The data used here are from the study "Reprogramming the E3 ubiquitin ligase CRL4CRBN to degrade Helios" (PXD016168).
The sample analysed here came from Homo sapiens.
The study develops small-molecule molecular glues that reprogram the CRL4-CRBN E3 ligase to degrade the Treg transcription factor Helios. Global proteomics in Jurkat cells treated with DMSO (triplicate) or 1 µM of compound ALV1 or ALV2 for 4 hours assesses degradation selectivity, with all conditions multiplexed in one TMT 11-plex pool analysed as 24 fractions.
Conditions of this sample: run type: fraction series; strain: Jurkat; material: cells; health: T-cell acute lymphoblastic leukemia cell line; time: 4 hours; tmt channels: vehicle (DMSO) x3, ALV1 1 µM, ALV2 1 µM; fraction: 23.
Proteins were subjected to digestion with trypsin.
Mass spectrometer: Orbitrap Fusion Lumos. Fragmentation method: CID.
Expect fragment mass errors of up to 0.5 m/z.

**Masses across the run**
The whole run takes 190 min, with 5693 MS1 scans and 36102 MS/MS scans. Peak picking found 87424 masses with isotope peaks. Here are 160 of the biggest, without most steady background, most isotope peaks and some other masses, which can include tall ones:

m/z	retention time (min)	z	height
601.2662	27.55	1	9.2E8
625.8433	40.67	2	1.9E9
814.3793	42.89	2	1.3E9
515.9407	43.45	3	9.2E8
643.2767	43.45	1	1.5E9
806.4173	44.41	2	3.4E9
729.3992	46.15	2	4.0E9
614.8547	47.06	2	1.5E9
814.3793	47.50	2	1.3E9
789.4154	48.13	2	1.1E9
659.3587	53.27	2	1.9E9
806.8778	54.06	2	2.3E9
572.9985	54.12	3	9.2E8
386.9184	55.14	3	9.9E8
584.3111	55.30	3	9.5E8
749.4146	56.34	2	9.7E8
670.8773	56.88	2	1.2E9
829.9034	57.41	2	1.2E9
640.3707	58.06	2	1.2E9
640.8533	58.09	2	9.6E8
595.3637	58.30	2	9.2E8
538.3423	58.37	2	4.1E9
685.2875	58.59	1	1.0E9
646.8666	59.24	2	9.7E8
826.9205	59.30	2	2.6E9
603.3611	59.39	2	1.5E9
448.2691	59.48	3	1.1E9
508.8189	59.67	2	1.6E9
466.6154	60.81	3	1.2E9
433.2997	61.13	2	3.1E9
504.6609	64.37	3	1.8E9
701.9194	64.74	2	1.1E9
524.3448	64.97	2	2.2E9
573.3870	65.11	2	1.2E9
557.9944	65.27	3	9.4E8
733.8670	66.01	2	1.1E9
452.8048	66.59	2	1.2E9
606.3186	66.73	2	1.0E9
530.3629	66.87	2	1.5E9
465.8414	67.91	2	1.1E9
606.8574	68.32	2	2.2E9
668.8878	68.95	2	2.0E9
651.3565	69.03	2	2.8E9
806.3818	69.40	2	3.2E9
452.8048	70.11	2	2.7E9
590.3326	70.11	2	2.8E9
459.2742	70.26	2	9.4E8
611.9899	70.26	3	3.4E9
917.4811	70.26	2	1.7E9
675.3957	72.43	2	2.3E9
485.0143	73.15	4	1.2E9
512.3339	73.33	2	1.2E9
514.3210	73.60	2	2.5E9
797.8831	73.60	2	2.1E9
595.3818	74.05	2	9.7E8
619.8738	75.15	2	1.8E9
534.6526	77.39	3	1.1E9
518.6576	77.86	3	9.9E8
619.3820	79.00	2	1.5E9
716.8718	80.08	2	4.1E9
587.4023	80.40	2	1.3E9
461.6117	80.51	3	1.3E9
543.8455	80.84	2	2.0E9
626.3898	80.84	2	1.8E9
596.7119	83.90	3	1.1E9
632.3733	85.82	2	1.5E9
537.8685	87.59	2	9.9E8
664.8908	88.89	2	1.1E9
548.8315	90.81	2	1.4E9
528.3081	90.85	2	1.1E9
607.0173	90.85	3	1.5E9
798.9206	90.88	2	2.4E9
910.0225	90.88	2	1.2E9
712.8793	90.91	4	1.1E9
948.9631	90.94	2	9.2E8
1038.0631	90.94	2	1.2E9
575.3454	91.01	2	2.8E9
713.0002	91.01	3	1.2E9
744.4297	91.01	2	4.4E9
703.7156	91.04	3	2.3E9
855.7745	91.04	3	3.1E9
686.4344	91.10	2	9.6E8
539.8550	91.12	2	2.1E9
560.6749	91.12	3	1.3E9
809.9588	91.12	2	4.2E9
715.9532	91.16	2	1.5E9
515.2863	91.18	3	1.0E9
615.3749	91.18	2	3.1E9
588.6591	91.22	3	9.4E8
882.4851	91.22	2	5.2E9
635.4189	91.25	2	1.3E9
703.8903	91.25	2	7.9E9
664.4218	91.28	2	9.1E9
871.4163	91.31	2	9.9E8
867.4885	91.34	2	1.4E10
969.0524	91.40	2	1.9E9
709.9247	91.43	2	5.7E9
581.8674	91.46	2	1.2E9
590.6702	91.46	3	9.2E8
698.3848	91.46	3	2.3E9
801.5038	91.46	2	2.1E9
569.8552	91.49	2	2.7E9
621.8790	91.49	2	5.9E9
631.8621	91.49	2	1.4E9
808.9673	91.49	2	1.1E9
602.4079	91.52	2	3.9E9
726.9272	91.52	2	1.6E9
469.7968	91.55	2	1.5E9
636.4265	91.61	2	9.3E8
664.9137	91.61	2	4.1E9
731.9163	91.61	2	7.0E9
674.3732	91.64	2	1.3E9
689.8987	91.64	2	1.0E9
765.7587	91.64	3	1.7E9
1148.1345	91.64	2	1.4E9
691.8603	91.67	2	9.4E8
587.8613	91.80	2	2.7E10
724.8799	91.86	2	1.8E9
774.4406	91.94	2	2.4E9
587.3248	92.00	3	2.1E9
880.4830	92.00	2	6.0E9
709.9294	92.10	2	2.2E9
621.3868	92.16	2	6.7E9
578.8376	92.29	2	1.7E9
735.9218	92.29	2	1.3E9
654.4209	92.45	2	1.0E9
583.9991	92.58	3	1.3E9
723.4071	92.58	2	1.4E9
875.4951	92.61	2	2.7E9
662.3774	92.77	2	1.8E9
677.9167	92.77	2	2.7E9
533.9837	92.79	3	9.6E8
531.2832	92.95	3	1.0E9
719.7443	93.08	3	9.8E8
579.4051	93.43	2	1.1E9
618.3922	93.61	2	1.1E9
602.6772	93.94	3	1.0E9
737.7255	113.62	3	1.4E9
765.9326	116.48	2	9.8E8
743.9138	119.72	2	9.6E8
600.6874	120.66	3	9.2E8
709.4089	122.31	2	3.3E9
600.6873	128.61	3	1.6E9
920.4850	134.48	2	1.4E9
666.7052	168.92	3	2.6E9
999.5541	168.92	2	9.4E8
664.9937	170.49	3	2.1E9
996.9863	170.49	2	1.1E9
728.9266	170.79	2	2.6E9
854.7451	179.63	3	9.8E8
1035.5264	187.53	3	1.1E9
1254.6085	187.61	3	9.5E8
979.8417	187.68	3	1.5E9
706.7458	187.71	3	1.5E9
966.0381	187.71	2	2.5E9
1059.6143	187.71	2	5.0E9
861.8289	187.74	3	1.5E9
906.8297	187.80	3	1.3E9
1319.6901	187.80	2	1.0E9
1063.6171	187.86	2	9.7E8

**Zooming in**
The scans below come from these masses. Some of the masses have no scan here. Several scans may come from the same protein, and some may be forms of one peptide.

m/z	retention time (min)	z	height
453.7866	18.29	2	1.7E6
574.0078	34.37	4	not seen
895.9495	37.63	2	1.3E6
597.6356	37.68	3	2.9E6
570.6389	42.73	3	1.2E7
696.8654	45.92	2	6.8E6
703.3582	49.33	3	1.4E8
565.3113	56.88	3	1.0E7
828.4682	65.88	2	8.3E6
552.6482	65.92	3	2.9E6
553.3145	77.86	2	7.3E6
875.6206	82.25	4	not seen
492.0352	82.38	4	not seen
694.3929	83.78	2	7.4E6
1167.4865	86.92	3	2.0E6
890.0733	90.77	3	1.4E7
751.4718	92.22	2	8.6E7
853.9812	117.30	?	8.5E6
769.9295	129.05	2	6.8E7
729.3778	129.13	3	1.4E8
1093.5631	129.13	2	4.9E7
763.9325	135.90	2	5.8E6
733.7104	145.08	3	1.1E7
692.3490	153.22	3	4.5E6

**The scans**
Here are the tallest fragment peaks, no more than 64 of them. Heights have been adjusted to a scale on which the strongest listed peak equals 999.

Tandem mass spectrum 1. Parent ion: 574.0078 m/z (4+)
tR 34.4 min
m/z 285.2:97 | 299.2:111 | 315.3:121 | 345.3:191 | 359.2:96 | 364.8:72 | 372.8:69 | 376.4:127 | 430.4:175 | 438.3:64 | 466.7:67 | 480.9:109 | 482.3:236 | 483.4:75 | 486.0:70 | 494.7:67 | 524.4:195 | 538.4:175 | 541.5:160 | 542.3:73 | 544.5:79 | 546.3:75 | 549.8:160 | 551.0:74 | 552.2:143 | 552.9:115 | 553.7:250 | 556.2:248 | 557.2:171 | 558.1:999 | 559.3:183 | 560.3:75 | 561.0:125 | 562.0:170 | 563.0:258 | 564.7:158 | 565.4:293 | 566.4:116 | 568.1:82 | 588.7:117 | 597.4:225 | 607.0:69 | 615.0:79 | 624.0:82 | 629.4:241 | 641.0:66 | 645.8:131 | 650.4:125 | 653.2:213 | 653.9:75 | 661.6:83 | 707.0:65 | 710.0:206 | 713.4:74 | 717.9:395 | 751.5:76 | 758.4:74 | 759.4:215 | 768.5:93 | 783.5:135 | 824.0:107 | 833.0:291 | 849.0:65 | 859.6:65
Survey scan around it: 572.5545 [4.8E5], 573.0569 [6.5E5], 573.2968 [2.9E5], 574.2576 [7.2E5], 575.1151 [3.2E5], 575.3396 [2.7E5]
Assignments: 299.2 (b3++) | 345.3 (y3) | 359.2 (b1) | 364.8 (b4++) | 438.3 (b5++) | 466.7 (b6++) | 482.3 (y4) | 483.4 (y4 isotope) | 524.4 (b7++) | 597.4 (b3) | 624.0 (y10++) | 629.4 (y5) | 653.2 (b9++) | 710.0 (y12++) | 717.9 (b10++) | 758.4 (y6) | 768.5 (b11++) | 783.5 (y13++) | 833.0 (b12++) | 849.0 (y14++) | 859.6 (y7)
Best candidate: [TMT6plex]-ETHMM[Oxidation]GN[Deamidated]EEETEFHGLR
ID confidence: uncertain
Alternatives: [TMT6plex]-ETHM[Oxidation]MGN[Deamidated]EEETEFHGLR (uncertain)
Source protein: Ribosomal oxygenase 2 (RIOX2, Q8IUF8)

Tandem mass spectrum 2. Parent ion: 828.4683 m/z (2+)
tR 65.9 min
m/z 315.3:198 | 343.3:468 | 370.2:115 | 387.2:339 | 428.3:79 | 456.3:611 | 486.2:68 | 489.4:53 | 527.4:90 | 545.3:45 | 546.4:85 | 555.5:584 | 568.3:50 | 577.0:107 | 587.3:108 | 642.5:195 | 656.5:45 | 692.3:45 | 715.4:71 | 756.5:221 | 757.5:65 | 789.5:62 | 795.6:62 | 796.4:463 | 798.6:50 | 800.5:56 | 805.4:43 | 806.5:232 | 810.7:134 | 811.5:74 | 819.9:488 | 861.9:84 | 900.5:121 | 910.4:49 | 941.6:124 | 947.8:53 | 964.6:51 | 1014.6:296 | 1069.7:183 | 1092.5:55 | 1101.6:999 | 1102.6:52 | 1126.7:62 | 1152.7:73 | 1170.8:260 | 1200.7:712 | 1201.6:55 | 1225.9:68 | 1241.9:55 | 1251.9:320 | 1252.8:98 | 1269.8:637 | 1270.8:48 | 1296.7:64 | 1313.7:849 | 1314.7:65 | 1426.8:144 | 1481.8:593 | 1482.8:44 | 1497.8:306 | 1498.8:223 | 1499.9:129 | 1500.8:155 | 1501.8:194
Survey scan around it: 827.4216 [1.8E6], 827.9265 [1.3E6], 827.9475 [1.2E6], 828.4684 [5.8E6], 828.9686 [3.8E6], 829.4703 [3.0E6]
Assignments: 315.3 (a1) | 343.3 (b1) | 370.2 (y3-NH3) | 387.2 (y3) | 428.3 (a2) | 456.3 (b2) | 486.2 (y4) | 527.4 (a3) | 555.5 (b3) | 587.3 (y5) | 642.5 (b4) | 715.4 (y6) | 756.5 (b5) | 757.5 (b5 isotope) | 819.9 (parent-H2O++) | 900.5 (y8) | 941.6 (b7) | 1014.6 (y9) | 1069.7 (b8) | 1101.6 (y10) | 1102.6 (y10 isotope) | 1152.7 (b9-H2O) | 1170.8 (b9) | 1200.7 (y11) | 1201.6 (y11 isotope) | 1241.9 (a10) | 1251.9 (b10-H2O) | 1269.8 (b10) | 1270.8 (b10 isotope) | 1296.7 (y12-NH3) | 1313.7 (y12) | 1314.7 (y12 isotope) | 1481.8 (b12) | 1482.8 (b12 isotope)
Best candidate: [TMT6plex]-LLVSNANQTVPDR
ID confidence: secure
Source protein: E3 ubiquitin-protein ligase RNF146 (RNF146, Q9NTX7)

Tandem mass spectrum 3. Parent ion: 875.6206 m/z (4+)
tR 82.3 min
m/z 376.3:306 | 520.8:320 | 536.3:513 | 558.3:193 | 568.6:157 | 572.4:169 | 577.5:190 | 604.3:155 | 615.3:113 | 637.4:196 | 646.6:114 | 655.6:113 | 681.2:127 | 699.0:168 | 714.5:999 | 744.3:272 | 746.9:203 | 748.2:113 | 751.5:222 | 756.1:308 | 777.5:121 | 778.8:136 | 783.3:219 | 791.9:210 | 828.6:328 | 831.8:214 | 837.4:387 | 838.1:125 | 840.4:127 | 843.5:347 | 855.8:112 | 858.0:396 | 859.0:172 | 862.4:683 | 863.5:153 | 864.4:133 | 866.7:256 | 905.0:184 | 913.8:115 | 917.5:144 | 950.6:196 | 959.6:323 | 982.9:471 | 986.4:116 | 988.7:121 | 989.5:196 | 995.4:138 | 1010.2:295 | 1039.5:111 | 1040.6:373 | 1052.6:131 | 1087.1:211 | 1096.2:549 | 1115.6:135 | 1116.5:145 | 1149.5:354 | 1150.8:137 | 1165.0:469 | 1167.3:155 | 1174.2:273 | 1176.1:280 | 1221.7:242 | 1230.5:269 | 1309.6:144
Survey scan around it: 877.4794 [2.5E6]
Assignments: 376.3 (y1) | 520.8 (y6++) | 536.3 (y2) | 558.3 (b3) | 577.5 (y7++) | 615.3 (b4) | 637.4 (y3) | 655.6 (y9++ or b9++) | 699.0 (y10++) | 714.5 (b5) | 751.5 (y4) | 756.1 (y11++) | 837.4 (y12++) | 840.4 (b13-H2O++) | 905.0 (b14-H2O++) | 959.6 (y14++) | 986.4 (b15-H2O++) | 989.5 (b7) | 995.4 (b15++) | 1010.2 (y15++) | 1040.6 (y6) | 1052.6 (b16++) | 1087.1 (b17-H2O++ or y17-H2O++) | 1096.2 (y17++ or b17++) | 1115.6 (b18-H2O++) | 1149.5 (b8) | 1165.0 (b19-H2O++) | 1174.2 (b19++) | 1176.1 (y18++) | 1221.7 (b20-H2O++) | 1230.5 (b20++) | 1309.6 (b9 or y9)
Best candidate: [TMT6plex]-VNDGVC[Carbamidomethyl]DC[Carbamidomethyl]C[Carbamidomethyl]DGTDEYNSGVIC[Carbamidomethyl]ENTC[Carbamidomethyl]K[TMT6plex]
ID confidence: secure
Source protein: Glucosidase 2 subunit beta (PRKCSH, P14314)

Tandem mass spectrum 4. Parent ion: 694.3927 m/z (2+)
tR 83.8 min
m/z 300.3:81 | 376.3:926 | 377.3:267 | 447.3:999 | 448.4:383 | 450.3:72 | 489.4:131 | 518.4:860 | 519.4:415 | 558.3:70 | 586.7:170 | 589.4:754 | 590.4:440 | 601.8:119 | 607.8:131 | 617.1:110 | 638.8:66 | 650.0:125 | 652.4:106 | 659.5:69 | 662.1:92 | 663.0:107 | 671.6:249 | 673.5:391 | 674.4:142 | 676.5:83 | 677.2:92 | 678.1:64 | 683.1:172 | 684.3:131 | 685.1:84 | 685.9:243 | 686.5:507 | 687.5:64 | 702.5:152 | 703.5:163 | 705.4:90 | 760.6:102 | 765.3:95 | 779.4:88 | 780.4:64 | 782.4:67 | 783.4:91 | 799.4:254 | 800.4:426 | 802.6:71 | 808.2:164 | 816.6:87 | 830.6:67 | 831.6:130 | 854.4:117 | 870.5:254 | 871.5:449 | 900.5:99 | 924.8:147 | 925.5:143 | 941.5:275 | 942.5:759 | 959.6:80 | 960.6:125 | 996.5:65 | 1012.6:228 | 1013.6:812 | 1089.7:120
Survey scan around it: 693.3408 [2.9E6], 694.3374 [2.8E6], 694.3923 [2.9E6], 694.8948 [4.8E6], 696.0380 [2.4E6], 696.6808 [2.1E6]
Assignments: 300.3 (b2) | 376.3 (y1) | 377.3 (y1 isotope) | 447.3 (y2) | 448.4 (y2 isotope) | 518.4 (y3) | 558.3 (b4) | 589.4 (y4) | 702.5 (y5) | 782.4 (b6-NH3) | 799.4 (b6) | 830.6 (y6) | 870.5 (b7) | 941.5 (b8) | 959.6 (y7) | 1012.6 (b9)
Best candidate: LWEEQLAAAK[TMT6plex]
ID confidence: secure
Source protein: Glucosidase 2 subunit beta (PRKCSH, P14314)

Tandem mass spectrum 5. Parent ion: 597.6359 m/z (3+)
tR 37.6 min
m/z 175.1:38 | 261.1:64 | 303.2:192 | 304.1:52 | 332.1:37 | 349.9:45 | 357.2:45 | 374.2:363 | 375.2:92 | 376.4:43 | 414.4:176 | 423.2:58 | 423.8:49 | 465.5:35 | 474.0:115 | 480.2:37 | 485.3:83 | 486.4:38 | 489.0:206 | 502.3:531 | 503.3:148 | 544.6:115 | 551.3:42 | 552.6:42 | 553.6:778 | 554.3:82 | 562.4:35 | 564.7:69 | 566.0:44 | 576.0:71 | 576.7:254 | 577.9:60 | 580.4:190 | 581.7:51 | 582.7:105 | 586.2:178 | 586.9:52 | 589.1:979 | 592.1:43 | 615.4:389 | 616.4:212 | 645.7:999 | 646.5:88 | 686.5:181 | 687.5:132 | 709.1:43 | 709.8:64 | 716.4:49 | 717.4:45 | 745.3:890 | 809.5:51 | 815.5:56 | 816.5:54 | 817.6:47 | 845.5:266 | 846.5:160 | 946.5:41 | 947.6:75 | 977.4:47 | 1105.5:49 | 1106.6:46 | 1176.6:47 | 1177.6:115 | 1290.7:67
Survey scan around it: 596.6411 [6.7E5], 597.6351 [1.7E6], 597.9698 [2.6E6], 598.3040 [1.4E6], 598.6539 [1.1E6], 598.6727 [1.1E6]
Assignments: 175.1 (y1) | 303.2 (y2) | 357.2 (y3-NH3) | 374.2 (y3) | 375.2 (y3 isotope) | 474.0 (y8++) | 485.3 (y4-NH3) | 489.0 (b6++) | 502.3 (y4) | 503.3 (y4 isotope) | 553.6 (b7++) | 589.1 (y10++ or b8++) | 615.4 (y5 or b3) | 645.7 (b9++) | 686.5 (y6) | 716.4 (b4) | 745.3 (b11++) | 815.5 (y7) | 845.5 (b5) | 846.5 (b5 isotope) | 946.5 (y8) | 1105.5 (b7)
Best candidate: [TMT6plex]-EQQTEMEAIQAQR
ID confidence: secure
Source protein: Centrosome-associated protein CEP250 (CEP250, Q9BV73)

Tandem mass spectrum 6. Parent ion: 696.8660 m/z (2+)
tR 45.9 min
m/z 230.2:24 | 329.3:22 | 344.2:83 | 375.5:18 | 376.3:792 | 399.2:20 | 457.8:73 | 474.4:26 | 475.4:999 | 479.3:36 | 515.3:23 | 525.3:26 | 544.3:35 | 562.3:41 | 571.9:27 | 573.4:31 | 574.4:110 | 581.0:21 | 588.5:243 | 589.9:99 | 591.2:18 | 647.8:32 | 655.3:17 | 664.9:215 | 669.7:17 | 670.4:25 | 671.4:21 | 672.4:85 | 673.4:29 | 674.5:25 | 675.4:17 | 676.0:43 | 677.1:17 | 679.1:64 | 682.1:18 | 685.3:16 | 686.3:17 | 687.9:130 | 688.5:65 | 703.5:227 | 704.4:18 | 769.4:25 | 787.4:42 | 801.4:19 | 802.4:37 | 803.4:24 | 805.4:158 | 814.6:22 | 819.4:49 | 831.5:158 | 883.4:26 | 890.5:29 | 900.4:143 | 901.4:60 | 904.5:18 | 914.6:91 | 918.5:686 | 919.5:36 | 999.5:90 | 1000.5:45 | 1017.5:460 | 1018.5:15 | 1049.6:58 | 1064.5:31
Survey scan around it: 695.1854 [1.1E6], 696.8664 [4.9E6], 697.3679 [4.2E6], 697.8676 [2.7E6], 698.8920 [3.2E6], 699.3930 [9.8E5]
Assignments: 344.2 (b3) | 376.3 (y1) | 475.4 (y2) | 525.3 (y7++) | 544.3 (b5-H2O) | 562.3 (b5) | 588.5 (y3) | 589.9 (y8++) | 672.4 (b6-H2O) | 687.9 (parent-H2O++) | 703.5 (y4) | 704.4 (y4 isotope) | 787.4 (b7-H2O) | 805.4 (b7) | 814.6 (y5-NH3) | 831.5 (y5) | 890.5 (a8) | 900.4 (b8-H2O) | 918.5 (y6) | 919.5 (y6 isotope) | 999.5 (b9-H2O) | 1017.5 (b9) | 1018.5 (b9 isotope) | 1049.6 (y7)
Best candidate: VDEMSQDIVK[TMT6plex]
ID confidence: secure
Source protein: Eukaryotic translation initiation factor 3 subunit H (EIF3H, O15372)

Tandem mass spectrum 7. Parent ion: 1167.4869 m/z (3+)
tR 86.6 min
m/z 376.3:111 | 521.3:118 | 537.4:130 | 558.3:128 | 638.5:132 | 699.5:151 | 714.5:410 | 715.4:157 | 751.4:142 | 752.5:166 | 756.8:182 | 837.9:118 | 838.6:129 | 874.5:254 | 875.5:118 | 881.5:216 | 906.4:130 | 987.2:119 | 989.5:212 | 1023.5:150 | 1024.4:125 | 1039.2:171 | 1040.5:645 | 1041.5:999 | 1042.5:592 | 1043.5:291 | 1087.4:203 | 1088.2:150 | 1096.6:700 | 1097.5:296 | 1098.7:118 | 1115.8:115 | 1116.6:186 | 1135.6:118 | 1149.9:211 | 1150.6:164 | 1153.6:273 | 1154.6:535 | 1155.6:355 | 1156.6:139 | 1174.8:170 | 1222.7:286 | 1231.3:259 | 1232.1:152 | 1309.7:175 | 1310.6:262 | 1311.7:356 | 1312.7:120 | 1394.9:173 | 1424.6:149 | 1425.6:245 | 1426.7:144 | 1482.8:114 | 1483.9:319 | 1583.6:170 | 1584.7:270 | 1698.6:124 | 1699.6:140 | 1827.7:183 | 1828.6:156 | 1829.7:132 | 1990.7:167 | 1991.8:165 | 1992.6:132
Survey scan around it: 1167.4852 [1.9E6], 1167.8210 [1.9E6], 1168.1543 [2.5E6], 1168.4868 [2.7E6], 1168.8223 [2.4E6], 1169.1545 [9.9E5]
Compared with scan 3, this peptide measures about 0.99 Da heavier. The peaks in common include scan 3's b3, b5, b7 and y1.
Assignments: 376.3 (y1) | 521.3 (y6++) | 558.3 (b3) | 699.5 (y10++) | 714.5 (b5) | 715.4 (b5 isotope) | 752.5 (y4) | 837.9 (y12++) | 874.5 (b6) | 875.5 (b6 isotope) | 881.5 (y5) | 989.5 (b7) | 1023.5 (y6-H2O) | 1039.2 (y16++) | 1041.5 (y6) | 1042.5 (y6 isotope) | 1096.6 (y17++) | 1154.6 (y7) | 1155.6 (y7 isotope) | 1309.7 (b9) | 1310.6 (y9 or b21++) | 1424.6 (b10)
Best candidate: [TMT6plex]-VNDGVC[Carbamidomethyl]DC[Carbamidomethyl]C[Carbamidomethyl]DGTDEYNSGVIC[Carbamidomethyl]EN[Deamidated]TC[Carbamidomethyl]K[TMT6plex]
ID confidence: uncertain
Alternatives: [TMT6plex]-VN[Deamidated]DGVC[Carbamidomethyl]DC[Carbamidomethyl]C[Carbamidomethyl]DGTDEYNSGVIC[Carbamidomethyl]ENTC[Carbamidomethyl]K[TMT6plex] (outside chance); [TMT6plex]-VNDGVC[Carbamidomethyl]DC[Carbamidomethyl]C[Carbamidomethyl]DGTDEYN[Deamidated]SGVIC[Carbamidomethyl]ENTC[Carbamidomethyl]K[TMT6plex] (outside chance)
Source protein: Glucosidase 2 subunit beta (PRKCSH, P14314), if the peptide is right

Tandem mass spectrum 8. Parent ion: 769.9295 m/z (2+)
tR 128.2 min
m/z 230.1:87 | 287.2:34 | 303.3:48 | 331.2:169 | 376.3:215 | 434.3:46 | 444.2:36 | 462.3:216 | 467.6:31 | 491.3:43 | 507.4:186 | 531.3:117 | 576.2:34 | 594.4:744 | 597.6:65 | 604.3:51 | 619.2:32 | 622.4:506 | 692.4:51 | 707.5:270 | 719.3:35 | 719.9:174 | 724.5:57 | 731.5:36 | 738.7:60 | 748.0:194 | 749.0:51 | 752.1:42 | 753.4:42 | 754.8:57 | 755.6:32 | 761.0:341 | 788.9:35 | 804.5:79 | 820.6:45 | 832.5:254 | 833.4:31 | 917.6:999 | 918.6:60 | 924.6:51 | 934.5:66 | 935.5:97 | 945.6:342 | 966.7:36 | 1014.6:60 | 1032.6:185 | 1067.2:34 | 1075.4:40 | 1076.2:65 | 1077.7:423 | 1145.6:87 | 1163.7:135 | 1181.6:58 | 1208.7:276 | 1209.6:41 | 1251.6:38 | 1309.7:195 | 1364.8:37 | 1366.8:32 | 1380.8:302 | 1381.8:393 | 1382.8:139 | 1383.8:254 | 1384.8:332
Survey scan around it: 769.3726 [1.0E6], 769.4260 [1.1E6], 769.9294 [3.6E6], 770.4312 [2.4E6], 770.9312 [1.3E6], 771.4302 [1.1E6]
Assignments: 303.3 (a1) | 331.2 (b1) | 376.3 (y1) | 434.3 (a2) | 444.2 (b2-H2O) | 462.3 (b2) | 507.4 (y2) | 594.4 (y3 or a3) | 604.3 (b3-H2O) | 622.4 (b3) | 707.5 (y4) | 719.3 (b4) | 761.0 (parent-H2O++) | 804.5 (a5) | 820.6 (y5) | 832.5 (b5) | 833.4 (b5 isotope) | 917.6 (y6) | 918.6 (y6 isotope) | 945.6 (b6) | 1014.6 (b7-H2O) | 1032.6 (b7) | 1077.7 (y7) | 1145.6 (b8-H2O) | 1163.7 (b8) | 1208.7 (y8) | 1209.6 (y8 isotope)
Best candidate: [TMT6plex]-TMC[Carbamidomethyl]PLLSMK[TMT6plex]
ID confidence: secure
Source protein: Condensin complex subunit 2 (NCAPH, Q15003)

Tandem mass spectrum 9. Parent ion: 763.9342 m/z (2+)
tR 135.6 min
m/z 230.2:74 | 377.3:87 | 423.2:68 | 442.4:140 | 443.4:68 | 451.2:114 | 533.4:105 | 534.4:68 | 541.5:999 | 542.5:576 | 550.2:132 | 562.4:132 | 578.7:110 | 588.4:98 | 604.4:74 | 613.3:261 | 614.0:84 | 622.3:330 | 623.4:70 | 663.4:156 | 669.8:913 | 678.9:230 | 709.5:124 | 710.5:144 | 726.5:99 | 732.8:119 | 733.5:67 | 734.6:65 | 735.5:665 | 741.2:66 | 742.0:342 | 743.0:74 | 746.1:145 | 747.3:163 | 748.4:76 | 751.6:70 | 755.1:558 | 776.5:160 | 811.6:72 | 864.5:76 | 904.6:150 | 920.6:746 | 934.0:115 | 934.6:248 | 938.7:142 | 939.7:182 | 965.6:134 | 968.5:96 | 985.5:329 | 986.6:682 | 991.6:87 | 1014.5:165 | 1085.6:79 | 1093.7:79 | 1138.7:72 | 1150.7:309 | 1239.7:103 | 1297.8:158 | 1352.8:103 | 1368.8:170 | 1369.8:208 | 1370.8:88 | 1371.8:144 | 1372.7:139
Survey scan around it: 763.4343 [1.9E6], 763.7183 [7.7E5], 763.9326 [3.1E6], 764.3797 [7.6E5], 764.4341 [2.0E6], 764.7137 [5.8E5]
Assignments: 377.3 (b1) | 562.4 (b3) | 663.4 (b4) | 733.5 (y6-H2O) | 751.6 (y6) | 755.1 (parent-H2O++) | 776.5 (b5) | 864.5 (y7) | 904.6 (b6) | 965.6 (y8) | 991.6 (b7) | 1093.7 (y9) | 1138.7 (b8) | 1150.7 (y10) | 1239.7 (b9) | 1352.8 (b10)
Best candidate: [TMT6plex]-FGQTIQSFTLR
ID confidence: secure
Source protein: Neuroepithelial cell-transforming gene 1 protein (NET1, Q7Z628)

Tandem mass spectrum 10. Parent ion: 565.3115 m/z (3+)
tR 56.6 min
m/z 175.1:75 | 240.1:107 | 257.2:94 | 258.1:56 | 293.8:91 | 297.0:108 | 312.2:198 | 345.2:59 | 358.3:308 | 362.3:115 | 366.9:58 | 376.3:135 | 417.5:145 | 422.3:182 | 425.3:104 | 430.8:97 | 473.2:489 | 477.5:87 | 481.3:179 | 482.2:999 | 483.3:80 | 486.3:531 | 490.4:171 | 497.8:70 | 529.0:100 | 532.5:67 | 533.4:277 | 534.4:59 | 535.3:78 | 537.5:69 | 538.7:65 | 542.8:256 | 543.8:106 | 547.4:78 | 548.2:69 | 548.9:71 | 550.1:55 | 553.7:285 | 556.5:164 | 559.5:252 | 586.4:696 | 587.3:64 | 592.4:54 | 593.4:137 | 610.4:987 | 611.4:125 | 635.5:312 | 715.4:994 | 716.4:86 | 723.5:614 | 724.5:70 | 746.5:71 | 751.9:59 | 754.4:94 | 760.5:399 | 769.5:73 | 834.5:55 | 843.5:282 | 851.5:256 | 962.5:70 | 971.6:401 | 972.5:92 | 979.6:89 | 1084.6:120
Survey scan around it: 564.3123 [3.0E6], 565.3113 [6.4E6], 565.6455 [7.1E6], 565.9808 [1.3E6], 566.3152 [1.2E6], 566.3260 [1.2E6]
Assignments: 175.1 (y1) | 293.8 (b3++) | 312.2 (y2) | 345.2 (b1) | 358.3 (b4++) | 362.3 (y6++) | 422.3 (b5++) | 425.3 (y3) | 473.2 (b2) | 477.5 (b6-H2O++) | 482.2 (y4) | 483.3 (y4 isotope) | 486.3 (b6++) | 490.4 (y8++) | 542.8 (b7++) | 559.5 (parent-H2O+++) | 586.4 (b3) | 587.3 (b3 isotope) | 592.4 (y5-H2O) | 593.4 (y5-NH3) | 610.4 (y5) | 635.5 (b9++) | 715.4 (b4) | 716.4 (b4 isotope) | 723.5 (y6) | 724.5 (y6 isotope) | 760.5 (b11++) | 834.5 (y7-NH3) | 843.5 (b5) | 851.5 (y7) | 962.5 (y8-NH3) | 971.6 (b6) | 972.5 (b6 isotope) | 979.6 (y8) | 1084.6 (b7)
Best candidate: [TMT6plex]-DQLEQQLQGLHR
ID confidence: secure
Source protein: Centrosome-associated protein CEP250 (CEP250, Q9BV73)

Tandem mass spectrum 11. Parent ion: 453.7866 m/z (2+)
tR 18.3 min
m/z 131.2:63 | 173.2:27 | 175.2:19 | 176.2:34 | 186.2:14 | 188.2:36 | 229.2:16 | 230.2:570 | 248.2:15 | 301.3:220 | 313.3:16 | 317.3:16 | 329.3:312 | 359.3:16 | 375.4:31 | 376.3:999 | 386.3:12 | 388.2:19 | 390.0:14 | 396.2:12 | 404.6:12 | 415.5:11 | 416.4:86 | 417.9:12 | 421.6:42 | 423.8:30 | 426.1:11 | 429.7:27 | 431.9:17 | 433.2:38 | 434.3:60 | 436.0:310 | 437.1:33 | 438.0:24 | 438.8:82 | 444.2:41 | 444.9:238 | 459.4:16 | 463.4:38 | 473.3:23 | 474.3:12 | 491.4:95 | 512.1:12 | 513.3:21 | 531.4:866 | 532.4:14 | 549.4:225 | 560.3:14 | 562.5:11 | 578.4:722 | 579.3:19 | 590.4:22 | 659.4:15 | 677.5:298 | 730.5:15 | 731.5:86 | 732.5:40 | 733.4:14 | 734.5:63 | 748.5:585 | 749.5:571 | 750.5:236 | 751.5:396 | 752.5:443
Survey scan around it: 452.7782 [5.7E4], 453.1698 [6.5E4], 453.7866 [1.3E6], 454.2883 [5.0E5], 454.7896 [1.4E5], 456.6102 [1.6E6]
Assignments: none made
Best candidate: none found

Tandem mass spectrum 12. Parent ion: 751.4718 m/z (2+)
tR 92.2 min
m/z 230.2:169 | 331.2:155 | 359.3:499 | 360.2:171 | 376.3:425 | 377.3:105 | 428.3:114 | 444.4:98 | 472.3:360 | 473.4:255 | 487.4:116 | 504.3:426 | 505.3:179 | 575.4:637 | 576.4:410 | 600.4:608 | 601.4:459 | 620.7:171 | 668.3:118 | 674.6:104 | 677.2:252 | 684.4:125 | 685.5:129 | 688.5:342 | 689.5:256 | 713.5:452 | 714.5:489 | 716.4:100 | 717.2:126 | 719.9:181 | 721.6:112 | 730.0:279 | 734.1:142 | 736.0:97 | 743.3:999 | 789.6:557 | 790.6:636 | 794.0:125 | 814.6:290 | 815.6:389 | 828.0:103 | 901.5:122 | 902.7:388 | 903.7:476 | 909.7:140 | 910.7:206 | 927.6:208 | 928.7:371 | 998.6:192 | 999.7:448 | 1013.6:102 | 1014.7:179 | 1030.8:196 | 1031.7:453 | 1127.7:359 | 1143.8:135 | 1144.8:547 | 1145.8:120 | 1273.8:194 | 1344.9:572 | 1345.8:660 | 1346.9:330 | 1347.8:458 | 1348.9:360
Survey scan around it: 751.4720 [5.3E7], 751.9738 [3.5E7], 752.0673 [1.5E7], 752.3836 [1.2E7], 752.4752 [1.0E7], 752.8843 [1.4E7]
Assignments: 331.2 (a1) | 359.3 (b1) | 360.2 (b1 isotope) | 376.3 (y1) | 377.3 (y1 isotope) | 444.4 (a2) | 472.3 (b2) | 487.4 (y2-NH3) | 504.3 (y2) | 505.3 (y2 isotope) | 575.4 (y3) | 600.4 (b3) | 685.5 (a4) | 688.5 (y4) | 713.5 (b4) | 789.6 (y5) | 814.6 (b5) | 902.7 (y6) | 909.7 (b6-H2O) | 927.6 (b6) | 998.6 (b7) | 1030.8 (y7) | 1143.8 (y8)
Best candidate: [TMT6plex]-ELQLTLAQK[TMT6plex]
ID confidence: secure
Source protein: Centrosome-associated protein CEP250 (CEP250, Q9BV73)

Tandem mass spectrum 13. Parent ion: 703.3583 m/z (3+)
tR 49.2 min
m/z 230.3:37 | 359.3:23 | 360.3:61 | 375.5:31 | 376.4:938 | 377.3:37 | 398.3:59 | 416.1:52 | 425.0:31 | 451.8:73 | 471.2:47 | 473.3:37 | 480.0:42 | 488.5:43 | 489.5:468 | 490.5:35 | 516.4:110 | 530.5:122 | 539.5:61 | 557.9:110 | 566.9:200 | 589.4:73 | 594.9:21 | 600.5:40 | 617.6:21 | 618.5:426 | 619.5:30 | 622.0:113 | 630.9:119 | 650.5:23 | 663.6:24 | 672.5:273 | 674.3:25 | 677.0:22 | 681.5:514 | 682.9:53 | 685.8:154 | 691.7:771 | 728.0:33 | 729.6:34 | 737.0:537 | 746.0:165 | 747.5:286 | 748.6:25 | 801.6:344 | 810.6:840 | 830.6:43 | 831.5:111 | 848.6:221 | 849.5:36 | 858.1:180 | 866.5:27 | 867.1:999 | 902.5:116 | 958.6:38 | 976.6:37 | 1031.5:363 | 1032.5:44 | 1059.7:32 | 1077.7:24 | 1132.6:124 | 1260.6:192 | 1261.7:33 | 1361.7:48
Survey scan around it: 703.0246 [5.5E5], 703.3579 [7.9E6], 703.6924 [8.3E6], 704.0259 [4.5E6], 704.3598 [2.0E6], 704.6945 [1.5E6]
Assignments: 359.3 (y1-NH3) | 376.4 (y1) | 377.3 (y1 isotope) | 398.3 (b2) | 425.0 (y5++) | 451.8 (b7++) | 489.5 (y2) | 490.5 (y2 isotope) | 516.4 (b8++) | 530.5 (y7-H2O++) | 539.5 (y7++) | 557.9 (b9-H2O++) | 566.9 (b9++) | 594.9 (y8-H2O++) | 600.5 (y3-H2O) | 618.5 (y3) | 619.5 (y3 isotope) | 622.0 (b10-H2O++) | 672.5 (b11-H2O++) | 681.5 (b11++) | 729.6 (y4-H2O) | 737.0 (b12-H2O++) | 746.0 (b12++) | 747.5 (y4) | 748.6 (y4 isotope) | 801.6 (b13-H2O++) | 810.6 (b13++) | 830.6 (y5-H2O) | 831.5 (b6) | 848.6 (y5) | 849.5 (y5 isotope) | 858.1 (b14-H2O++) | 867.1 (b14++) | 902.5 (b7) | 958.6 (y6-H2O) | 976.6 (y6) | 1031.5 (b8) | 1032.5 (b8 isotope) | 1059.7 (y7-H2O) | 1077.7 (y7) | 1132.6 (b9) | 1260.6 (b10) | 1261.7 (b10 isotope) | 1361.7 (b11)
Best candidate: [TMT6plex]-PASGC[Carbamidomethyl]EAETQTEELK[TMT6plex]
ID confidence: secure
Source protein: Cation-independent mannose-6-phosphate receptor (IGF2R, P11717)

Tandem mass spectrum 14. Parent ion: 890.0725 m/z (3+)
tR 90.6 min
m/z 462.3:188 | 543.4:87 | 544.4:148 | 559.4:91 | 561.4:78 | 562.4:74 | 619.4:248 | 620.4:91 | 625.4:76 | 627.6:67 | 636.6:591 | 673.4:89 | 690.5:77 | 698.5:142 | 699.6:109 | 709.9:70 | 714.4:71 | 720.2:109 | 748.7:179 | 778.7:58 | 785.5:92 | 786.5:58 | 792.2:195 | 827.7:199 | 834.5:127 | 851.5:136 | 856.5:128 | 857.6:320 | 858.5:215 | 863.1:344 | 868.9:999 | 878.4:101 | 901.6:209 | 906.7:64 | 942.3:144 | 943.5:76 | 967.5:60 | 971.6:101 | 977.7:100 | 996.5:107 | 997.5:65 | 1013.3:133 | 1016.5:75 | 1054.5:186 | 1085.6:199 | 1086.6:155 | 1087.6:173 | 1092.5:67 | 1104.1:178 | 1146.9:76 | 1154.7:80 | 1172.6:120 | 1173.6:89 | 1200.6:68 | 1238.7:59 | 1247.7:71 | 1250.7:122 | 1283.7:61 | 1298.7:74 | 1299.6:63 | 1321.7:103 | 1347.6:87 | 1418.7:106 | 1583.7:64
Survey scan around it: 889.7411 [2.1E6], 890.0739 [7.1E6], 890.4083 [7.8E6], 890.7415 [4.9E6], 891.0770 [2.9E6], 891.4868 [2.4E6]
Assignments: 462.3 (y3) | 543.4 (y4-H2O or y9++) | 544.4 (y4-NH3 or b9++) | 561.4 (y4) | 673.4 (b5) | 698.5 (y5) | 709.9 (y12++) | 901.6 (b8) | 971.6 (y8) | 1054.5 (b18++) | 1085.6 (y9) | 1086.6 (y9 isotope) | 1087.6 (b9) | 1104.1 (b19++) | 1154.7 (b20++) | 1200.6 (y10) | 1238.7 (b21-H2O++) | 1247.7 (b21++) | 1250.7 (b10) | 1321.7 (b11) | 1347.6 (y11) | 1418.7 (y12) | 1583.7 (b13)
Best candidate: [TMT6plex]-SEGGLGGNWYAM[Oxidation]DNSGEHVTWR
ID confidence: secure
Source protein: Cation-independent mannose-6-phosphate receptor (IGF2R, P11717)

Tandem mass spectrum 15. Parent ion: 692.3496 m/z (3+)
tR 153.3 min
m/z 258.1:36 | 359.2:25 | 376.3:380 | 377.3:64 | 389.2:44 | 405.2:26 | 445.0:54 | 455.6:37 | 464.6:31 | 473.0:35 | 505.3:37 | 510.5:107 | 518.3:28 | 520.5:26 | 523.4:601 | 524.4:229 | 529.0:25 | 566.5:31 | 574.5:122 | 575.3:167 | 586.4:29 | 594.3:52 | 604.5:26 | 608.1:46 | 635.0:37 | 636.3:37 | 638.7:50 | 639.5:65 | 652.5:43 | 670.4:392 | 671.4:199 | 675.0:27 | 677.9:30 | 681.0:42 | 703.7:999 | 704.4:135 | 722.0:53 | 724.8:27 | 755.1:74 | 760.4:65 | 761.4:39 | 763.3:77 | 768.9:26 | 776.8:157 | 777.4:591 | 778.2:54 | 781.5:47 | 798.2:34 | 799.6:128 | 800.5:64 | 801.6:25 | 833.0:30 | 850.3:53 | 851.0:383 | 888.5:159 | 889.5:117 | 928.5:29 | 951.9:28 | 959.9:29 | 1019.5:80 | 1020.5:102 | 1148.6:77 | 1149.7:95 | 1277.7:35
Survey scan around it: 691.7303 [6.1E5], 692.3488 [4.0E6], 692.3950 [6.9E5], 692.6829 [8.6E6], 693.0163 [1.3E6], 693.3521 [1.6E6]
Assignments: 359.2 (b1) | 376.3 (y1) | 377.3 (y1 isotope) | 505.3 (y2-H2O) | 510.5 (b6++) | 523.4 (y2) | 524.4 (y2 isotope) | 529.0 (y6++) | 574.5 (b3 or b7++) | 594.3 (y7++) | 652.5 (y3-H2O) | 670.4 (y3) | 671.4 (y3 isotope) | 703.7 (b9++) | 760.4 (b4) | 761.4 (b4 isotope) | 776.8 (b10++) | 781.5 (y4-H2O) | 799.6 (y4) | 800.5 (y4 isotope) | 888.5 (b5) | 1019.5 (b6) | 1148.6 (b7)
Best candidate: [TMT6plex]-ESQWQMEQEFFK[TMT6plex]
ID confidence: secure
Source protein: Centrosome-associated protein CEP250 (CEP250, Q9BV73)

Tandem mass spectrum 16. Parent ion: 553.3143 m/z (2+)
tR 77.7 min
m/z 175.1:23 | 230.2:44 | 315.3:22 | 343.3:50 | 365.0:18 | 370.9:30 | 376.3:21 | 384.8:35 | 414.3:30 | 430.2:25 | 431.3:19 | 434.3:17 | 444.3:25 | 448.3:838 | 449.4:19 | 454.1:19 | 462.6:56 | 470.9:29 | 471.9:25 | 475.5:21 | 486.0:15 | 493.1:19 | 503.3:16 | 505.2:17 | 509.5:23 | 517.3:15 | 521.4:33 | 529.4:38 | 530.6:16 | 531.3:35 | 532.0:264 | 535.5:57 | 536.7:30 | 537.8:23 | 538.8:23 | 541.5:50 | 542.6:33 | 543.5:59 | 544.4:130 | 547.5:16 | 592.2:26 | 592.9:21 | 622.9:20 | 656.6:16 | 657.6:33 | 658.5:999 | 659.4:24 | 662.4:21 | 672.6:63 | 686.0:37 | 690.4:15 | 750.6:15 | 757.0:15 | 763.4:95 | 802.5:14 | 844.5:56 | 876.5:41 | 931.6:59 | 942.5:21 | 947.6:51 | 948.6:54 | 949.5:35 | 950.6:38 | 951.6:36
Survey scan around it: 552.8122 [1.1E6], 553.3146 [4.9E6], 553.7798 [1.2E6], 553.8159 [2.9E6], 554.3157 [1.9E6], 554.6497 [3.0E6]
Assignments: 175.1 (y1) | 315.3 (a1) | 343.3 (b1) | 430.2 (y3-H2O) | 444.3 (b2) | 448.3 (y3) | 449.4 (y3 isotope) | 543.5 (b3) | 544.4 (parent-H2O++) | 658.5 (b4) | 659.4 (b4 isotope) | 662.4 (y5) | 763.4 (y6) | 844.5 (b5) | 931.6 (b6)
Best candidate: [TMT6plex]-LTVDWSR
ID confidence: secure
Source protein: Centrosome-associated protein CEP250 (CEP250, Q9BV73)

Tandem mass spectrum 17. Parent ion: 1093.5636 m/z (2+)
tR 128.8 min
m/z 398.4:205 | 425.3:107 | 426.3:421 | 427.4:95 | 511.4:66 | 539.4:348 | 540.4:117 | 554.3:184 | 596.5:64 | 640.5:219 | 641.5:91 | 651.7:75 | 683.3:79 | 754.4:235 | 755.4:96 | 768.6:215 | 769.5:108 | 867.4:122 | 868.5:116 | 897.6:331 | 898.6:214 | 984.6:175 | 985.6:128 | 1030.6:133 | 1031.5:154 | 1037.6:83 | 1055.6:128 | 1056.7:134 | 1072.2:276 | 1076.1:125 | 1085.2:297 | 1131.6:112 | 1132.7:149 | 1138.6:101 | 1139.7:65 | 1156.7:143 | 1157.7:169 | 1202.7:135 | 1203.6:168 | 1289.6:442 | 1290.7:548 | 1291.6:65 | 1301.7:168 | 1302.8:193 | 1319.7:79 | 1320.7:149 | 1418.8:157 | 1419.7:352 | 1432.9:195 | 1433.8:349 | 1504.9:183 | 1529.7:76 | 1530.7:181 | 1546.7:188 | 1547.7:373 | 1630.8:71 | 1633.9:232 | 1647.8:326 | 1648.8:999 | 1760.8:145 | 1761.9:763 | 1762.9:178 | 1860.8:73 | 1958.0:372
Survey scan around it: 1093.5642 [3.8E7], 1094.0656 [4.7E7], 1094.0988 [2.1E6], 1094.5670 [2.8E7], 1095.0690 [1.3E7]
Assignments: 398.4 (a2) | 425.3 (y3) | 426.3 (b2) | 427.4 (b2 isotope) | 511.4 (a3) | 539.4 (b3) | 540.4 (b3 isotope) | 554.3 (y4) | 640.5 (b4) | 641.5 (b4 isotope) | 683.3 (y5) | 754.4 (y6) | 755.4 (y6 isotope) | 768.6 (b5) | 769.5 (b5 isotope) | 867.4 (y7) | 897.6 (b6) | 898.6 (b6 isotope) | 984.6 (b7) | 985.6 (b7 isotope) | 1030.6 (y8) | 1037.6 (b8-H2O) | 1055.6 (b8) | 1131.6 (y9) | 1138.6 (b9-H2O) | 1156.7 (b9) | 1202.7 (y10) | 1289.6 (y11) | 1301.7 (b10-H2O) | 1302.8 (b10-NH3) | 1319.7 (b10) | 1418.8 (y12) | 1432.9 (b11) | 1529.7 (y13-NH3) | 1546.7 (y13) | 1630.8 (y14-NH3) | 1647.8 (y14) | 1760.8 (y15) | 1761.9 (b14) | 1762.9 (b14 isotope)
Best candidate: [TMT6plex]-PVLTQESATYIAEEYSR
ID confidence: secure
Source protein: DNA replication licensing factor MCM3 (MCM3, P25205)

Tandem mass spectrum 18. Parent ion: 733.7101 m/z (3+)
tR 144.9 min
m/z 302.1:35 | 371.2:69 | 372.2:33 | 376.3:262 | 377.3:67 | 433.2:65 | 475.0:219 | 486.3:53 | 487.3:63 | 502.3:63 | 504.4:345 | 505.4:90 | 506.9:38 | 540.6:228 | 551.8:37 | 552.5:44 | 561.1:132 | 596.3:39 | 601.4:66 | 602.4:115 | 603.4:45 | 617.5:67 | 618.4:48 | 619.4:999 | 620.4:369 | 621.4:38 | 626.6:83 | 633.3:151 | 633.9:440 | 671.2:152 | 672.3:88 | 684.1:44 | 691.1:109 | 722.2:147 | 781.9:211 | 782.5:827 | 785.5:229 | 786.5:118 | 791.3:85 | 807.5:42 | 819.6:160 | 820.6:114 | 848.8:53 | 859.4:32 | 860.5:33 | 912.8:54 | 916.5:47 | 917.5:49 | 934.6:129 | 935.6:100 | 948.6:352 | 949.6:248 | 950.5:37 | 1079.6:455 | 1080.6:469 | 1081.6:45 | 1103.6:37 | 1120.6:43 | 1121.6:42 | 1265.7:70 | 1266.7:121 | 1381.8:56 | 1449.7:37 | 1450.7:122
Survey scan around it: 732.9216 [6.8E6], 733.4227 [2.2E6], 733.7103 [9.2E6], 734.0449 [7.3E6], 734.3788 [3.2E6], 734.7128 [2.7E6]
Assignments: 376.3 (y1) | 377.3 (y1 isotope) | 475.0 (b6++) | 487.3 (y2-NH3) | 504.4 (y2) | 505.4 (y2 isotope) | 540.6 (b7++) | 551.8 (y7-H2O++) | 561.1 (y7++) | 601.4 (y3-H2O) | 602.4 (y3-NH3) | 603.4 (y3-NH3 isotope) | 617.5 (y8-H2O++) | 619.4 (y3) | 620.4 (y3 isotope) | 626.6 (y8++) | 633.3 (b8++) | 691.1 (b9++) | 781.9 (b11-H2O++) | 785.5 (b5) | 786.5 (b5 isotope) | 791.3 (b11++) | 819.6 (y5) | 916.5 (y6-H2O) | 917.5 (y6-NH3) | 934.6 (y6) | 948.6 (b6) | 949.6 (b6 isotope) | 1079.6 (b7) | 1103.6 (y7-NH3) | 1120.6 (y7) | 1265.7 (b8) | 1449.7 (b10-H2O) | 1450.7 (b10-NH3)
Best candidate: [TMT6plex]-QQGELYMWDSIDQK[TMT6plex]
ID confidence: secure
Source protein: 1-phosphatidylinositol 4,5-bisphosphate phosphodiesterase gamma-2 (PLCG2, P16885)

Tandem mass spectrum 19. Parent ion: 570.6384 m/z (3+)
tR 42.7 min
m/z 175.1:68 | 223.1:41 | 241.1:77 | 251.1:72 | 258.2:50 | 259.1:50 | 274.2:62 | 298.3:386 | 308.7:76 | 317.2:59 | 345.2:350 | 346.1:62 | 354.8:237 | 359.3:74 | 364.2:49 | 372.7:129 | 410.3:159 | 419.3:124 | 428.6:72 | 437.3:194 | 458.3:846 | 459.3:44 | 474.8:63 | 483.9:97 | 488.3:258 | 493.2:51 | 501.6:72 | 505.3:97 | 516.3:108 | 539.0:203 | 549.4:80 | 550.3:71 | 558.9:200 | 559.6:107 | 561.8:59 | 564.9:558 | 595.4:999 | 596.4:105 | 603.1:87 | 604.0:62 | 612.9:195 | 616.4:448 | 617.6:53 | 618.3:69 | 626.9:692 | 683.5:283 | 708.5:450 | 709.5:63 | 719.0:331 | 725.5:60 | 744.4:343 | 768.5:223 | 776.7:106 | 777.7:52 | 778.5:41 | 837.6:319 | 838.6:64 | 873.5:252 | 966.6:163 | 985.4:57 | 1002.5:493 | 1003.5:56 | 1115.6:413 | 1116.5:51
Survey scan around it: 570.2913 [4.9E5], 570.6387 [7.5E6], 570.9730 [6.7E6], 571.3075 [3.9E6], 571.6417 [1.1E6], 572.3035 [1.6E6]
Assignments: 175.1 (y1) | 274.2 (y2) | 298.3 (y5++) | 345.2 (y3) | 354.8 (y6++) | 359.3 (b1) | 410.3 (y7-H2O++) | 419.3 (y7++) | 437.3 (b5++) | 458.3 (y4) | 459.3 (y4 isotope) | 474.8 (y8-H2O++) | 483.9 (y8++) | 488.3 (b2) | 539.0 (y9-H2O++) | 549.4 (b7-H2O++) | 564.9 (parent-H2O+++) | 595.4 (y5) | 596.4 (y5 isotope) | 603.1 (y10-H2O++) | 616.4 (b3) | 626.9 (b8++) | 683.5 (b9++) | 708.5 (y6) | 709.5 (y6 isotope) | 719.0 (b10++) | 744.4 (b4) | 768.5 (b11++) | 837.6 (y7) | 838.6 (y7 isotope) | 873.5 (b5) | 966.6 (y8) | 1002.5 (b6) | 1003.5 (b6 isotope) | 1115.6 (b7) | 1116.5 (b7 isotope)
Best candidate: [TMT6plex]-EEQQEELHLAVR
ID confidence: secure
Source protein: Centrosome-associated protein CEP250 (CEP250, Q9BV73)

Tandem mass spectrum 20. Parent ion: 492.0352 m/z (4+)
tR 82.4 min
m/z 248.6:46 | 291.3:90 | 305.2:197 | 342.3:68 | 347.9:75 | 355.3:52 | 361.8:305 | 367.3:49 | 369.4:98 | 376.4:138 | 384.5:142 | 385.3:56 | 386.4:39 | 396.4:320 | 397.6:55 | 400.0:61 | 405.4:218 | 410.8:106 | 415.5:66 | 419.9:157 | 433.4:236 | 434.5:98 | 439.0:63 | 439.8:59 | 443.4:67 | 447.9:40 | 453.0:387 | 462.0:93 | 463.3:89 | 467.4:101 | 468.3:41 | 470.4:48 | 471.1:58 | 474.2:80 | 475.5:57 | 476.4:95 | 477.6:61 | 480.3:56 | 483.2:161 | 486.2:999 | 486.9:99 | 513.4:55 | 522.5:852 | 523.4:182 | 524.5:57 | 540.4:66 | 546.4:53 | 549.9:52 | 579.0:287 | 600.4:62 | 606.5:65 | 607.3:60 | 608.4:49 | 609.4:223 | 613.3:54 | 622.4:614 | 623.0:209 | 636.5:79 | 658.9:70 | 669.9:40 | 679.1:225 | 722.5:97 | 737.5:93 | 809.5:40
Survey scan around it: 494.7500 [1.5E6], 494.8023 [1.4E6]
Assignments: 305.2 (b3++) | 361.8 (b4++) | 367.3 (b1) | 376.4 (y1) | 405.4 (b5++) | 433.4 (y2) | 453.0 (y11+++ or b6-H2O++) | 462.0 (b6++) | 474.2 (b11+++) | 486.9 (y7++) | 522.5 (y8++) | 546.4 (y3) | 579.0 (y9++) | 609.4 (b3) | 622.4 (y10++) | 679.1 (y11++) | 722.5 (b4) | 809.5 (b5)
Best candidate: [TMT6plex]-HELLSLASSN[Deamidated]HLGK[TMT6plex]
ID confidence: probable
Source protein: Eukaryotic translation initiation factor 3 subunit H (EIF3H, O15372)

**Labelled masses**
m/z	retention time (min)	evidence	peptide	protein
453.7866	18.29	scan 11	unknown	-
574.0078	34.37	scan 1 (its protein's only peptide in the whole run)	[TMT6plex]-ETHMM[Oxidation]GN[Deamidated]EEETEFHGLR (site uncertain)	RIOX2 (rests on one peptide)
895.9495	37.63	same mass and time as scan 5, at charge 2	[TMT6plex]-EQQTEMEAIQAQR	CEP250
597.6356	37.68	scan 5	[TMT6plex]-EQQTEMEAIQAQR	CEP250
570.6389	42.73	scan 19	[TMT6plex]-EEQQEELHLAVR	CEP250
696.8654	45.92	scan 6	VDEMSQDIVK[TMT6plex]	EIF3H
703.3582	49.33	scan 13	[TMT6plex]-PASGC[Carbamidomethyl]EAETQTEELK[TMT6plex]	IGF2R
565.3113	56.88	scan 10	[TMT6plex]-DQLEQQLQGLHR	CEP250
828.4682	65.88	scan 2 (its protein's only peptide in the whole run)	[TMT6plex]-LLVSNANQTVPDR	RNF146 (rests on one peptide)
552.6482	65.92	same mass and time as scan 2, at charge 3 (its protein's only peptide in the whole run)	[TMT6plex]-LLVSNANQTVPDR	RNF146 (rests on one peptide)
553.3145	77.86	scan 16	[TMT6plex]-LTVDWSR	CEP250
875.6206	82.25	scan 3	[TMT6plex]-VNDGVC[Carbamidomethyl]DC[Carbamidomethyl]C[Carbamidomethyl]DGTDEYNSGVIC[Carbamidomethyl]ENTC[Carbamidomethyl]K[TMT6plex]	PRKCSH
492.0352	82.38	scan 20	[TMT6plex]-HELLSLASSN[Deamidated]HLGK[TMT6plex]	EIF3H
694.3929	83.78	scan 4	LWEEQLAAAK[TMT6plex]	PRKCSH
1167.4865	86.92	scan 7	[TMT6plex]-VNDGVC[Carbamidomethyl]DC[Carbamidomethyl]C[Carbamidomethyl]DGTDEYNSGVIC[Carbamidomethyl]EN[Deamidated]TC[Carbamidomethyl]K[TMT6plex] (uncertain)	PRKCSH, if the peptide is right
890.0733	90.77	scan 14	[TMT6plex]-SEGGLGGNWYAM[Oxidation]DNSGEHVTWR	IGF2R
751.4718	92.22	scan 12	[TMT6plex]-ELQLTLAQK[TMT6plex]	CEP250
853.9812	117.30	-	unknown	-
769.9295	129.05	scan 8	[TMT6plex]-TMC[Carbamidomethyl]PLLSMK[TMT6plex]	NCAPH
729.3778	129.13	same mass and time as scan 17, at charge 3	[TMT6plex]-PVLTQESATYIAEEYSR	MCM3
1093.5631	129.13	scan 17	[TMT6plex]-PVLTQESATYIAEEYSR	MCM3
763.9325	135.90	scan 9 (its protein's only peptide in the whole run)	[TMT6plex]-FGQTIQSFTLR	NET1 (rests on one peptide)
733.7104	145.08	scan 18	[TMT6plex]-QQGELYMWDSIDQK[TMT6plex]	PLCG2
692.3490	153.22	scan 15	[TMT6plex]-ESQWQMEQEFFK[TMT6plex]	CEP250

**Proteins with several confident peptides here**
- Scans 3 and 4: 2 peptides of Glucosidase 2 subunit beta (PRKCSH, P14314). These scans cover residues 92-117 and 197-206 of its 528 residues. Scan 7 may belong here too.
- Scans 5, 10, 12, 15, 16 and 19: 6 peptides of Centrosome-associated protein CEP250 (CEP250, Q9BV73). These scans cover residues 141-147, 156-167, 508-519, 893-905, 1753-1764 and 2098-2106 of its 2442 residues.
- Scans 6 and 20: 2 peptides of Eukaryotic translation initiation factor 3 subunit H (EIF3H, O15372). These scans cover residues 228-241 and 250-259 of its 352 residues.
- Scans 13 and 14: 2 peptides of Cation-independent mannose-6-phosphate receptor (IGF2R, P11717). These scans cover residues 786-807 and 983-997 of its 2491 residues.